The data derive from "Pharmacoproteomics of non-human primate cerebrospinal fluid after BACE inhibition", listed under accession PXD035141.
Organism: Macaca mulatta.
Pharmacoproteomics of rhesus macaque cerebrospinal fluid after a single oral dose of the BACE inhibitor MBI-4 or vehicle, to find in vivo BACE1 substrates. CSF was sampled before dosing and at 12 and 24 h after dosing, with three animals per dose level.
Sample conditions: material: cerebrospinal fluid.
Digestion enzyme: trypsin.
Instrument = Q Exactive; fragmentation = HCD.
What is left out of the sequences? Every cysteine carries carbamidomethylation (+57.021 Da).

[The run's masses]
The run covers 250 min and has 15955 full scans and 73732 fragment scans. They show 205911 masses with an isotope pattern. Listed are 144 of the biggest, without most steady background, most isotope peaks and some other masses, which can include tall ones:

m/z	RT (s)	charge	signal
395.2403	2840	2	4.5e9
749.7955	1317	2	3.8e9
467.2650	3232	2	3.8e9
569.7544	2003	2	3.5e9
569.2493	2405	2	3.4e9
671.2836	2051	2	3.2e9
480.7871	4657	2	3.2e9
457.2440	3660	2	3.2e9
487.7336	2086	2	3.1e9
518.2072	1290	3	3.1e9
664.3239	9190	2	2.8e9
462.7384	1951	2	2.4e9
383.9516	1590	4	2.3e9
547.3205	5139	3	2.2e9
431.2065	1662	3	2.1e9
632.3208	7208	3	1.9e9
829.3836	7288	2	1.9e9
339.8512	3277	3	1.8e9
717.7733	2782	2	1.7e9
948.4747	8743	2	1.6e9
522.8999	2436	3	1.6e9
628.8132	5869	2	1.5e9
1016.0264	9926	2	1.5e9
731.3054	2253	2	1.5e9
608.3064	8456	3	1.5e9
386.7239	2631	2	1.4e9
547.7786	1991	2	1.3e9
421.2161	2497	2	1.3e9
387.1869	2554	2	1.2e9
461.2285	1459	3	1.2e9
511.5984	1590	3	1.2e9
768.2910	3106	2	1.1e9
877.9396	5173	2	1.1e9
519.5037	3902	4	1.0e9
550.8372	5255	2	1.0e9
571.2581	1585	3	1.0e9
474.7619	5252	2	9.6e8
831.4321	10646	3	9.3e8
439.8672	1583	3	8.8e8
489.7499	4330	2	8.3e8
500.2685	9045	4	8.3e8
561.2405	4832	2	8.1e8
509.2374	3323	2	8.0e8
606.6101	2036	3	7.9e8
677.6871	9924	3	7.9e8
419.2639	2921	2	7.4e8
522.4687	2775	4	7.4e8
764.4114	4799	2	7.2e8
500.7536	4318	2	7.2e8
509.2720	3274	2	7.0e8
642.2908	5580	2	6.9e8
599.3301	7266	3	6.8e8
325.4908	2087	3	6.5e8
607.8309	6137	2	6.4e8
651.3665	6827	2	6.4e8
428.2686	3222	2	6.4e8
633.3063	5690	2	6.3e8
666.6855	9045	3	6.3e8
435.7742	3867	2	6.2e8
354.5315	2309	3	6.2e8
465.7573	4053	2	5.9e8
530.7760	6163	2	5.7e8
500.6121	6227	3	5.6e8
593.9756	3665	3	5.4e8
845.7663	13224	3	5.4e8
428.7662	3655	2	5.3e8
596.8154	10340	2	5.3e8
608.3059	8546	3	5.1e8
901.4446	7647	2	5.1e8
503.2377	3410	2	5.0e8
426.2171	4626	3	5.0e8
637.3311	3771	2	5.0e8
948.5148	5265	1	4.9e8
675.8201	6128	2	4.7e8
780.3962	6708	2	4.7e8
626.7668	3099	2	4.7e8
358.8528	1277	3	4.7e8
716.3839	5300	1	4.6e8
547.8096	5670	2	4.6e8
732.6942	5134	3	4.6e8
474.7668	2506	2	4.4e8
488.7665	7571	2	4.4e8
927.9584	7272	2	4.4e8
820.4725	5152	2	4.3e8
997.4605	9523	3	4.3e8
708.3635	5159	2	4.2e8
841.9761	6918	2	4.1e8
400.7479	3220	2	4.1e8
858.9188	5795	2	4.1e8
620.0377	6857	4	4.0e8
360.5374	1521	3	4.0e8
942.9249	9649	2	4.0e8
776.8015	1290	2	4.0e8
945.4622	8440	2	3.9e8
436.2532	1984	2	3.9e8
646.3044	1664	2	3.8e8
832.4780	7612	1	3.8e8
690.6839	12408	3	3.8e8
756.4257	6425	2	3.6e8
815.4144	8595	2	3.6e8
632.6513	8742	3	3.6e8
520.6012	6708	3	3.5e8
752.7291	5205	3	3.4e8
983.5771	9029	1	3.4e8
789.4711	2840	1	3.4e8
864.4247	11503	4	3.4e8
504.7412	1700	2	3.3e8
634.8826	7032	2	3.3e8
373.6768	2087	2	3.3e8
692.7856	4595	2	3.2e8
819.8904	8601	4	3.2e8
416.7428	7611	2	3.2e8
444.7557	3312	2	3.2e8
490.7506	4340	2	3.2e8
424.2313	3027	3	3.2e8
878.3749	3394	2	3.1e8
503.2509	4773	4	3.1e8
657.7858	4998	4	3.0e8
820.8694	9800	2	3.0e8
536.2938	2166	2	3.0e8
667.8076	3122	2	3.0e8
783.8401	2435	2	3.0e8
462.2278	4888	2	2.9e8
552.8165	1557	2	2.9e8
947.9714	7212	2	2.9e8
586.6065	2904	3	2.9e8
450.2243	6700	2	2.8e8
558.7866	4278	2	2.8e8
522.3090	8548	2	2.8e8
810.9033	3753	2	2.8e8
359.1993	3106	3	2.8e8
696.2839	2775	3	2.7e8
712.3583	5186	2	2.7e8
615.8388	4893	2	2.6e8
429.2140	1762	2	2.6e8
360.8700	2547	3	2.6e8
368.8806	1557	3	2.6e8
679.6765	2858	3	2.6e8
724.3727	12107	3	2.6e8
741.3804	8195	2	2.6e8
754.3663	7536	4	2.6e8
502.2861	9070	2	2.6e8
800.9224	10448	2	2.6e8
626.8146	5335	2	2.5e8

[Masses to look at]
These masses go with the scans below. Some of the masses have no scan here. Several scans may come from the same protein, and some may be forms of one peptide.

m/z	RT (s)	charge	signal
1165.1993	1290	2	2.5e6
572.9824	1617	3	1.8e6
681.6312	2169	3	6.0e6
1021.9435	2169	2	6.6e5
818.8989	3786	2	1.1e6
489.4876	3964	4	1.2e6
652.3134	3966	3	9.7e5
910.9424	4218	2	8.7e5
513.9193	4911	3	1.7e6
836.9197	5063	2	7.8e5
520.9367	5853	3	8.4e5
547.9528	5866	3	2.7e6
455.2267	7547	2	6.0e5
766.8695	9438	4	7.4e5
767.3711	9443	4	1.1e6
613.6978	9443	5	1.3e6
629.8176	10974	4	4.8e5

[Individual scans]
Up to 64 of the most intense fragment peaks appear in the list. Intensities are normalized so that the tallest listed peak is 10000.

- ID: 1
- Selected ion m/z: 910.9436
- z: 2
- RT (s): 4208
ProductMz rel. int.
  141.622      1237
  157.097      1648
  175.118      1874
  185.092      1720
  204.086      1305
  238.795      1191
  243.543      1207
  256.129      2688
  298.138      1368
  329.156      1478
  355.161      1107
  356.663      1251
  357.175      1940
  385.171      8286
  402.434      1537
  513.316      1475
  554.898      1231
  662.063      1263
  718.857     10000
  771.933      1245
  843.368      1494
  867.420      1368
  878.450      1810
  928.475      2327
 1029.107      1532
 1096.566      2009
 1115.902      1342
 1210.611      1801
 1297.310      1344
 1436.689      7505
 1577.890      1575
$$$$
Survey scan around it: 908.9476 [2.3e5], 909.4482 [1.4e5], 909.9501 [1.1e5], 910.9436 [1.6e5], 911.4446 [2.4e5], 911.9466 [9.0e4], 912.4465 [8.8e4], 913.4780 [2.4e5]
Assignment: SPAEPEGGPASEGAAGPLAR - 0.90
Source protein: Macrophage colony-stimulating factor 1 (CSF1, F7HQ06)
Fragment ions:
- a2, 157.097
- y1, 175.118
- b2, 185.092
- b3, 256.129
- int(PAE), 298.138
- a4, 357.175
- b4, 385.171
- y5, 513.316
- y16^2+, 718.857
- y19^2+, 867.420
- y10, 928.475
- y12, 1096.566
- y14, 1210.611
- y16, 1436.689

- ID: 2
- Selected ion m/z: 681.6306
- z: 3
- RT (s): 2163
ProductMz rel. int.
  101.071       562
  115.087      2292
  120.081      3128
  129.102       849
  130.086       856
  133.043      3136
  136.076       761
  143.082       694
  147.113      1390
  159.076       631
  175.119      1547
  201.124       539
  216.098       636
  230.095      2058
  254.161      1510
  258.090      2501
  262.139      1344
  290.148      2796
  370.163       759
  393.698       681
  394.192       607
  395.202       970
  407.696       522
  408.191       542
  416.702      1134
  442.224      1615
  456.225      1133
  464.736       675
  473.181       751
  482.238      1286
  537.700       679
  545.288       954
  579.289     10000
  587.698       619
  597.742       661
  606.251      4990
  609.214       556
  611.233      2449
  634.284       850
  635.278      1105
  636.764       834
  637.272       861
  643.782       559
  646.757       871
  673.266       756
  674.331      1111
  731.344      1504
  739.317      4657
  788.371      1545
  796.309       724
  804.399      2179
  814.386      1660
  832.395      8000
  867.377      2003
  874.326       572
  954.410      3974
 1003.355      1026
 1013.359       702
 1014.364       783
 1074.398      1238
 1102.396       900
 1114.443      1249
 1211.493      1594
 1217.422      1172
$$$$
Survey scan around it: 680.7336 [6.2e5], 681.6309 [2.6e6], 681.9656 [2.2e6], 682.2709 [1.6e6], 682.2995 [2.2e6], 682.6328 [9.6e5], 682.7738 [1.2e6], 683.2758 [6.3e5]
Assignment: RPYQEGTPCSQCPSGYR - 0.99
Source protein: Peptidase inhibitor 16 (PI16, F6RSK7)
Fragment ions:
- Imm-Q, 101.071
- Imm-C(cam), 133.043
- Imm-Y, 136.076
- int(GT), 159.076
- y1, 175.119
- int(SQ), 216.098
- int(PC-CO), 230.095
- b2, 254.161
- int(PC), 258.090
- y5^2+, 290.148
- y6^2+, 370.163
- y3, 395.202
- b7-H2O^2+, 407.696
- b7-NH3^2+, 408.191
- b7^2+, 416.702
- b8-H2O^2+, 456.225
- int(PCSQ), 473.181
- y4, 482.238
- b4, 545.288
- y5, 579.289
- y10-NH3^2+, 597.742
- y10^2+, 606.251
- b11-H2O^2+, 643.782
- b5, 674.331
- b6, 731.344
- y6, 739.317
- a7, 804.399
- b7-H2O, 814.386
- b7, 832.395
- y7, 867.377
- y8, 954.410
- y9, 1114.443
- y10, 1211.493

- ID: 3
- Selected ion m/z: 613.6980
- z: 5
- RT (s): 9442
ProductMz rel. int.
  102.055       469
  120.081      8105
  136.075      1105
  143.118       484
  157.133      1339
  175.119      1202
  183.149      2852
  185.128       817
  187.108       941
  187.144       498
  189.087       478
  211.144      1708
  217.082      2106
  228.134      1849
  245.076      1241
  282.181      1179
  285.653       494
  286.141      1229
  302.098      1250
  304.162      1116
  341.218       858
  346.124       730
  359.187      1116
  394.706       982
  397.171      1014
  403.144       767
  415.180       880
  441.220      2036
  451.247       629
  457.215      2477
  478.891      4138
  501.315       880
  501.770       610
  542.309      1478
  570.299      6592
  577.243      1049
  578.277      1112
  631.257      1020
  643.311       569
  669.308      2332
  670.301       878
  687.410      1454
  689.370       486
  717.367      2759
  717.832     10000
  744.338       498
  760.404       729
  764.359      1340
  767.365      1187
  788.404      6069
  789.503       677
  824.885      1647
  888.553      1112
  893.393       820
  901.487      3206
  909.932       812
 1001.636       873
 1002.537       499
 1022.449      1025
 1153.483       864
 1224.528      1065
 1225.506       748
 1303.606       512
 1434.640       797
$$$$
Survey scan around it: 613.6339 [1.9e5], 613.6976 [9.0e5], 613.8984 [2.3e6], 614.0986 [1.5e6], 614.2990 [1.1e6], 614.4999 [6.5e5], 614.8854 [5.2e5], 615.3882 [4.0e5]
Assignment: RGENLFAITDEGLDVPLAMEEWHHER - 0.99
Source protein: Peptidase inhibitor 16 (PI16, F6RSK7)
Fragment ions:
- Imm-E, 102.055
- Imm-F, 120.081
- int(AI-CO), 157.133
- y1, 175.119
- int(PL-CO), 183.149
- int(AI), 185.128
- int(TD-CO), 189.087
- int(PL), 211.144
- int(TD), 217.082
- int(NL), 228.134
- int(DE), 245.076
- int(PLA), 282.181
- b5^2+, 285.653
- int(GLD), 286.141
- int(DEG), 302.098
- y2, 304.162
- int(TDE), 346.124
- b6^2+, 359.187
- b7^2+, 394.706
- int(TDEG), 403.144
- int(DEGL), 415.180
- y3, 441.220
- b8^2+, 451.247
- b4, 457.215
- y11^3+, 478.891
- b9^2+, 501.770
- b5, 570.299
- y8^2+, 577.243
- y4, 578.277
- b12-H2O^2+, 643.311
- y10^2+, 669.308
- a6, 689.370
- b6, 717.367
- y11^2+, 717.832
- a7, 760.404
- y5, 764.359
- y12^2+, 767.365
- b7, 788.404
- y13^2+, 824.885
- y6, 893.393
- b8, 901.487
- y15^2+, 909.932
- b9, 1002.537
- y7, 1022.449
- y8, 1153.483
- y9, 1224.528

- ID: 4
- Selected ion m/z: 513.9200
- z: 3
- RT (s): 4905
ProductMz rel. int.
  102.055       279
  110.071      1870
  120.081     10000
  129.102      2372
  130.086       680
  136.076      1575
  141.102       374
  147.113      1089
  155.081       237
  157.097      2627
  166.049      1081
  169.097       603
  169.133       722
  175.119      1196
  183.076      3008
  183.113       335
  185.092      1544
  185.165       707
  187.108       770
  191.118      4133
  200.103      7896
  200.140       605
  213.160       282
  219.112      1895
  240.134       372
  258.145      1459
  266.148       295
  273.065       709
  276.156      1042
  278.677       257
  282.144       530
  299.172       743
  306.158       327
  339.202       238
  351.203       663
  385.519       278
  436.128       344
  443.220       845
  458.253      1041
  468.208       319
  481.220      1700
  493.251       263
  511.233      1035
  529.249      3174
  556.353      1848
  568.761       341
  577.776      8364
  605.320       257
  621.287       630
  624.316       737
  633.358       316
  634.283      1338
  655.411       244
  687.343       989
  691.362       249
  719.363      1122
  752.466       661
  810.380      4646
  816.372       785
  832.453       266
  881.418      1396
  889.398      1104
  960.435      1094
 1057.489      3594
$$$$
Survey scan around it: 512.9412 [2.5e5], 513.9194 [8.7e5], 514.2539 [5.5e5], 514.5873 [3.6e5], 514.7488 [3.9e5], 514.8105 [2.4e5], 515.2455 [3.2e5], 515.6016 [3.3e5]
Assignment: AQVSPPASDMLHMR - 0.99
Source protein: Peptidase inhibitor 16 (PI16, F6RSK7)
Fragment ions:
- Imm-H, 110.071
- y1, 175.119
- b2-NH3, 183.076
- b2, 200.103
- int(PPA), 266.148
- b3-NH3, 282.144
- b3, 299.172
- y2, 306.158
- y3, 443.220
- int(PPASD), 468.208
- y9^2+, 529.249
- y10^2+, 577.776
- y11^2+, 621.287
- y5, 687.343
- y7, 889.398
- y8, 960.435
- y9, 1057.489
Likely also present: FAGEICGFK, 2+, precursor 514.75. Ions: y1 147.113, b2 219.112, y3 351.203, y4 511.233, y5 624.316, y7 810.380, y8 881.418

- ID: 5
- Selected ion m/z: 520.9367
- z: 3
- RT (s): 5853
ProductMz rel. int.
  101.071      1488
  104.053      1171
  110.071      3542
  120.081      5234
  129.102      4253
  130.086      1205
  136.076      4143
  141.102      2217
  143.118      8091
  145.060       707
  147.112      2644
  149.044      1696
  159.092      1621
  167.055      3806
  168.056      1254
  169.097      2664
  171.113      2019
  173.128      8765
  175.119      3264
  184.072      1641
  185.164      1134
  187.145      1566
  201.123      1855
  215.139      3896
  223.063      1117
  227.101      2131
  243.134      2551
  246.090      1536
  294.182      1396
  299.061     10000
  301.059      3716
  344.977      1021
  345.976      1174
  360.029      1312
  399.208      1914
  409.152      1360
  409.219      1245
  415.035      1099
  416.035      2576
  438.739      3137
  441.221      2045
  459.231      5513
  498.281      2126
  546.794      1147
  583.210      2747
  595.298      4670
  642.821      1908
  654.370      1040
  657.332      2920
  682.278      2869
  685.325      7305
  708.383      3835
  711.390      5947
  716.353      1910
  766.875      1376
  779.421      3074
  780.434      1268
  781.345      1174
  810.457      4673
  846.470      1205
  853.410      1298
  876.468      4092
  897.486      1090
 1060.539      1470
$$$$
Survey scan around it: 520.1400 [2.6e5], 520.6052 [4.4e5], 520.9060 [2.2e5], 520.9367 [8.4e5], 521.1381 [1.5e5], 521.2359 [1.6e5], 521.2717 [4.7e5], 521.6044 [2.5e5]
Assignment: RASGSPEPAISWFR - 0.90
Source protein: Neural cell adhesion molecule 2 (NCAM2, A0A5F7ZYZ2)
Fragment ions:
- Imm-F, 120.081
- Imm-W, 159.092
- y1, 175.119
- y7^2+, 438.739
- b5-H2O, 441.221
- b5, 459.231
- y4, 595.298
- a7, 657.332
- b7, 685.325
- y5, 708.383
- y6, 779.421
- b9, 853.410
- y7, 876.468

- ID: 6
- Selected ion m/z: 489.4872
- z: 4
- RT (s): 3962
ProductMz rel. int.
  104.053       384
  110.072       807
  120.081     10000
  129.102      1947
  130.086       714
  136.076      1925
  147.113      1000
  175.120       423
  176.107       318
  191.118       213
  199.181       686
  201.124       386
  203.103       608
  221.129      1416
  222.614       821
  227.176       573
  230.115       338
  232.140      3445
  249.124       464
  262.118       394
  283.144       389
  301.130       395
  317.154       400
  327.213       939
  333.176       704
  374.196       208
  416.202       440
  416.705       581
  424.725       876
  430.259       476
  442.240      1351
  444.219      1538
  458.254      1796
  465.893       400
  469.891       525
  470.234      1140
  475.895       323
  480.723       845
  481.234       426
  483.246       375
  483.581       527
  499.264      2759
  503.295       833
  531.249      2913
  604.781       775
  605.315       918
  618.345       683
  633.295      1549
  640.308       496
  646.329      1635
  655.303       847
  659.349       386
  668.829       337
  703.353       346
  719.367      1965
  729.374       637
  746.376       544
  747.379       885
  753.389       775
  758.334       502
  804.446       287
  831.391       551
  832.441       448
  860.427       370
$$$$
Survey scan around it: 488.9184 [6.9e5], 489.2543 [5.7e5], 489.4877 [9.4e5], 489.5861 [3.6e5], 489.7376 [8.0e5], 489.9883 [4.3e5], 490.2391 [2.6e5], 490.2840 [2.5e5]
Assignment: RAVDGFTFTEGDKSPDGR - 0.99
Source protein: Neural cell adhesion molecule 2 (NCAM2, A0A5F7ZYZ2)
Fragment ions:
- Imm-F, 120.081
- y1, 175.120
- int(FT-CO), 221.129
- y4^2+, 222.614
- y2, 232.140
- int(FT), 249.124
- b3, 327.213
- b7^2+, 374.196
- y8^2+, 416.202
- b4, 442.240
- y4, 444.219
- y9^2+, 480.723
- b5, 499.264
- y5, 531.249
- y11^2+, 604.781
- b6, 646.329
- y12^2+, 655.303
- y6, 659.349
- b7-H2O, 729.374
- b7, 747.379
- y8, 831.391

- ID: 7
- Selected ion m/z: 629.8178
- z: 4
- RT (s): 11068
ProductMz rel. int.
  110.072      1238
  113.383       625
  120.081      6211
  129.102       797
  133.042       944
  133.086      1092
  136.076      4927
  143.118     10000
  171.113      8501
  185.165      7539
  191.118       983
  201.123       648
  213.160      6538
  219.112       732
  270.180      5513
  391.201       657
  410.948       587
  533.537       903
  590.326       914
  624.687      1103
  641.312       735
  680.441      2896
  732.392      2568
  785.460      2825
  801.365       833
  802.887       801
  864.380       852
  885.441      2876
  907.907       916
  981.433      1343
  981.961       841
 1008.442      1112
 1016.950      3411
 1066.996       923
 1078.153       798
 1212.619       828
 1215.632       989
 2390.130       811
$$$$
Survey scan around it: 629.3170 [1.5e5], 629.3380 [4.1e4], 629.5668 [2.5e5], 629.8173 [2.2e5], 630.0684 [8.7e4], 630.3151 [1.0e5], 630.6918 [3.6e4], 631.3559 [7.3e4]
Assignment: none found

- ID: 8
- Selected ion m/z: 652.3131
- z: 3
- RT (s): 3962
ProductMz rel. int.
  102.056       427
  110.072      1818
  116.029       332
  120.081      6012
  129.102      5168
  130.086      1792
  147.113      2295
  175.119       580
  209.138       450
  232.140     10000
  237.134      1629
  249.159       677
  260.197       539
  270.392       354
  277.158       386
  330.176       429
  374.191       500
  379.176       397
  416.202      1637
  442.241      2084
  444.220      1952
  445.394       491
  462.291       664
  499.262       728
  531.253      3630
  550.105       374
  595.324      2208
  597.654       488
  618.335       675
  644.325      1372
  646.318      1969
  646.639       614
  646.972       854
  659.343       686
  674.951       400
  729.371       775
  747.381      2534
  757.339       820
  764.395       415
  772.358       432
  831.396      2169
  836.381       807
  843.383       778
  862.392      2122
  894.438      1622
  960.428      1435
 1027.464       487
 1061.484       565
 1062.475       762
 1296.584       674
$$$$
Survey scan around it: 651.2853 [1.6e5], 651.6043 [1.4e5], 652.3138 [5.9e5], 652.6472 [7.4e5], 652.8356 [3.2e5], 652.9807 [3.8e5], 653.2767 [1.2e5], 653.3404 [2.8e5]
The same neutral mass as scan 6, in a different charge state and at about the same time. Recurring here: that scan's b7^2+, y1, y2, y4, y5, y6, y8 and y8^2+.
Assignment: RAVDGFTFTEGDKSPDGR - 0.99
Source protein: Neural cell adhesion molecule 2 (NCAM2, A0A5F7ZYZ2)
Fragment ions:
- Imm-E, 102.056
- Imm-F, 120.081
- y1, 175.119
- y2, 232.140
- y6^2+, 330.176
- b7^2+, 374.191
- y7-NH3^2+, 379.176
- y8^2+, 416.202
- b4, 442.241
- y4, 444.220
- b5, 499.262
- y5, 531.253
- a6, 618.335
- b6, 646.318
- precursor-NH3^3+, 646.639
- precursor-NH3^3+ M+1, 646.972
- y6, 659.343
- b7-H2O, 729.371
- b7, 747.381
- y14^2+, 757.339
- y8, 831.396
- b16^2+, 862.392
- b8, 894.438
- y9, 960.428
- y10, 1061.484
- b12, 1296.584

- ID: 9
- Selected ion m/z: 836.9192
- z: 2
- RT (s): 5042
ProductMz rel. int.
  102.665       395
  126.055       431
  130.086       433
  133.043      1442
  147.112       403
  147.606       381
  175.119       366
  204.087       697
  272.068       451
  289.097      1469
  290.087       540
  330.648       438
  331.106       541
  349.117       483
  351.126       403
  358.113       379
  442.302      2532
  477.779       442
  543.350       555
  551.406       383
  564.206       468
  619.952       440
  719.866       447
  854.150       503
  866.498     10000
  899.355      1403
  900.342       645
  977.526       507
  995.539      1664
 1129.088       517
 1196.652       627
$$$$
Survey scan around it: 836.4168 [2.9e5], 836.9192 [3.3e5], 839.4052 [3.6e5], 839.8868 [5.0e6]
Assignment: STCQSLEPPETPVVK picked at isotope +1 - 0.99
Source protein: Macrophage colony-stimulating factor 1 (CSF1, F7HQ06)
Fragment ions:
- y1-NH3, 130.086
- Imm-C(cam), 133.043
- y1, 147.112
- int(CQ), 289.097
- b3-H2O, 331.106
- b3, 349.117
- y4, 442.302
- y5, 543.350
- b5, 564.206
- y8, 866.498
- y9-H2O, 977.526
- y9, 995.539

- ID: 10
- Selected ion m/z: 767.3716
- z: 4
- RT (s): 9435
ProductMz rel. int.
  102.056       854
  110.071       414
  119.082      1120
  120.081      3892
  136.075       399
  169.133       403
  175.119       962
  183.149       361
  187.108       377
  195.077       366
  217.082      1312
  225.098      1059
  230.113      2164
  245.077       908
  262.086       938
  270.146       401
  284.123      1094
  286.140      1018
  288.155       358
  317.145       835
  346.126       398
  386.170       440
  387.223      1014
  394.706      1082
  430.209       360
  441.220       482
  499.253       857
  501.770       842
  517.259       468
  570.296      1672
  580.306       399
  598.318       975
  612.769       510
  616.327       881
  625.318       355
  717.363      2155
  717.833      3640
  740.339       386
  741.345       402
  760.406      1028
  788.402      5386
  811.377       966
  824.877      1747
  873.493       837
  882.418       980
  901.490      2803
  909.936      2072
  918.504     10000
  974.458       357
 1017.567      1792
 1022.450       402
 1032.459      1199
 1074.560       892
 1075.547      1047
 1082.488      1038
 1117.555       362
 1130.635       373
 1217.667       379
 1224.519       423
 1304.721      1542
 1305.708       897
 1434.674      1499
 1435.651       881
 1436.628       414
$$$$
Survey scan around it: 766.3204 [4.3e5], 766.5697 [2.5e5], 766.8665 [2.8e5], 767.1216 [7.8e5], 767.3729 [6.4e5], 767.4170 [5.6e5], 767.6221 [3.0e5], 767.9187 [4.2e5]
Assignment: RGENLFAITDEGLDVPLAMEEWHHER picked at isotope +2 - 0.99
Source protein: Peptidase inhibitor 16 (PI16, F6RSK7)
Fragment ions:
- Imm-E, 102.056
- Imm-H, 110.071
- Imm-F, 120.081
- y1, 175.119
- int(TD), 217.082
- int(DE), 245.077
- int(GLD), 286.140
- int(TDE), 346.126
- b7^2+, 394.706
- y3, 441.220
- b9^2+, 501.770
- b5, 570.296
- y9^2+, 612.769
- b6, 717.363
- y11^2+, 717.833
- a7, 760.406
- b7, 788.402
- y13^2+, 824.877
- a8, 873.493
- b8, 901.490
- y15^2+, 909.936
- y16^2+, 974.458
- y7, 1022.450
- y18^2+, 1082.488
- b10, 1117.555
- y9, 1224.519
- y11, 1434.674

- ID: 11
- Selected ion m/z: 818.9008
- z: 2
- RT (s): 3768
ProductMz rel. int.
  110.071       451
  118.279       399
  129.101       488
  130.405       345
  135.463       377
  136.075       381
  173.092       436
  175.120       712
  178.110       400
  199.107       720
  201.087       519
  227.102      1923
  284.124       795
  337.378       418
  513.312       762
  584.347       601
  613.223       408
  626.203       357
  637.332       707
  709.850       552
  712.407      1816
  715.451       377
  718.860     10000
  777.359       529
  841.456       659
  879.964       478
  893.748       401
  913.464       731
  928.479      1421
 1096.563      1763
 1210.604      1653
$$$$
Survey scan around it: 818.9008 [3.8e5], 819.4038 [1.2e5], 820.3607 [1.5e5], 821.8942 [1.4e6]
Against scan 1, the neutral mass is about 184.09 Da lighter. Shared peaks include scan 1's y1, y5, y10, y12, y14 and y16^2+. Moved by the same mass: that scan's b4 to 201.087 (b2 here).
Assignment: AEPEGGPASEGAAGPLAR - 0.99
Source protein: Macrophage colony-stimulating factor 1 (CSF1, F7HQ06)
Fragment ions:
- a2, 173.092
- y1, 175.120
- int(EP-CO), 199.107
- b2, 201.087
- int(EP), 227.102
- int(PEG), 284.124
- y5, 513.312
- y6, 584.347
- y16-H2O^2+, 709.850
- y8, 712.407
- y16^2+, 718.860
- y9, 841.456
- y10, 928.479
- y12, 1096.563
- y14, 1210.604

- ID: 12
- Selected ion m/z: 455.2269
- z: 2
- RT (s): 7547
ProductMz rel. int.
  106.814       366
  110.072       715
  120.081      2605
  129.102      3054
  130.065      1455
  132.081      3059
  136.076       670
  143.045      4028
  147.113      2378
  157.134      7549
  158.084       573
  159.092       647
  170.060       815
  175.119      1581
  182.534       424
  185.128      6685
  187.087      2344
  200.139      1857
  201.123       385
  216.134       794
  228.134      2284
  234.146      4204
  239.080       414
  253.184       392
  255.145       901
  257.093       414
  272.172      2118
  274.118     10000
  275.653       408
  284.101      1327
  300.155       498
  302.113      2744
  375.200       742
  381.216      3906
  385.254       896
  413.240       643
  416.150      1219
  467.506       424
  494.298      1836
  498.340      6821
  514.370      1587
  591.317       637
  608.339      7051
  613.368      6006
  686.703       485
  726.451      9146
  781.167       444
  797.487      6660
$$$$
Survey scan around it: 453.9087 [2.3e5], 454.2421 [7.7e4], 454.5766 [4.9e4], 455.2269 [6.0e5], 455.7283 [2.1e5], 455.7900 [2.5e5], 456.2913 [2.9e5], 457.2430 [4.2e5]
Assignment: DWNIFSK - 0.99
Source protein: Macrophage colony-stimulating factor 1 (CSF1, F7HQ06)
Fragment ions:
- Imm-F, 120.081
- y1-H2O, 129.102
- y1, 147.113
- Imm-W, 159.092
- y2-H2O, 216.134
- y2, 234.146
- a2, 274.118
- b2-H2O, 284.101
- b2, 302.113
- int(NIF), 375.200
- y3, 381.216
- b3, 416.150
- y4, 494.298
- y5-NH3, 591.317
- y5, 608.339

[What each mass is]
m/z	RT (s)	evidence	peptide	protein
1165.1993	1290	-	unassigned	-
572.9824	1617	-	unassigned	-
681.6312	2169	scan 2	RPYQEGTPCSQCPSGYR	PI16
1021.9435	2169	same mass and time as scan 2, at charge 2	RPYQEGTPCSQCPSGYR	PI16
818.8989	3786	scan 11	AEPEGGPASEGAAGPLAR	CSF1
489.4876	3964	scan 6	RAVDGFTFTEGDKSPDGR	NCAM2
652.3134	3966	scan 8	RAVDGFTFTEGDKSPDGR	NCAM2
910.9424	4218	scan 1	SPAEPEGGPASEGAAGPLAR	CSF1
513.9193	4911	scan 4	AQVSPPASDMLHMR	PI16
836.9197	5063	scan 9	STCQSLEPPETPVVK picked at isotope +1	CSF1
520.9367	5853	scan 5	RASGSPEPAISWFR	NCAM2
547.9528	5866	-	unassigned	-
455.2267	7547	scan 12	DWNIFSK	CSF1
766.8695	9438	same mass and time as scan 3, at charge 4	RGENLFAITDEGLDVPLAMEEWHHER	PI16
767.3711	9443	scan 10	RGENLFAITDEGLDVPLAMEEWHHER picked at isotope +2	PI16
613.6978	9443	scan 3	RGENLFAITDEGLDVPLAMEEWHHER	PI16
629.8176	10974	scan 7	unassigned	-

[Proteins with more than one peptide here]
- Scans 1, 9, 11 and 12: 4 peptides of Macrophage colony-stimulating factor 1 (CSF1, F7HQ06). These scans cover residues 163-169, 256-270 and 451-470 of its 555 residues.
- Scans 2, 3, 4 and 10: 3 peptides of Peptidase inhibitor 16 (PI16, F6RSK7). These scans cover residues 45-58, 85-110 and 175-191 of its 468 residues.
- Scans 5, 6 and 8: 2 peptides of Neural cell adhesion molecule 2 (NCAM2, A0A5F7ZYZ2). These scans cover residues 251-264 and 354-371 of its 855 residues.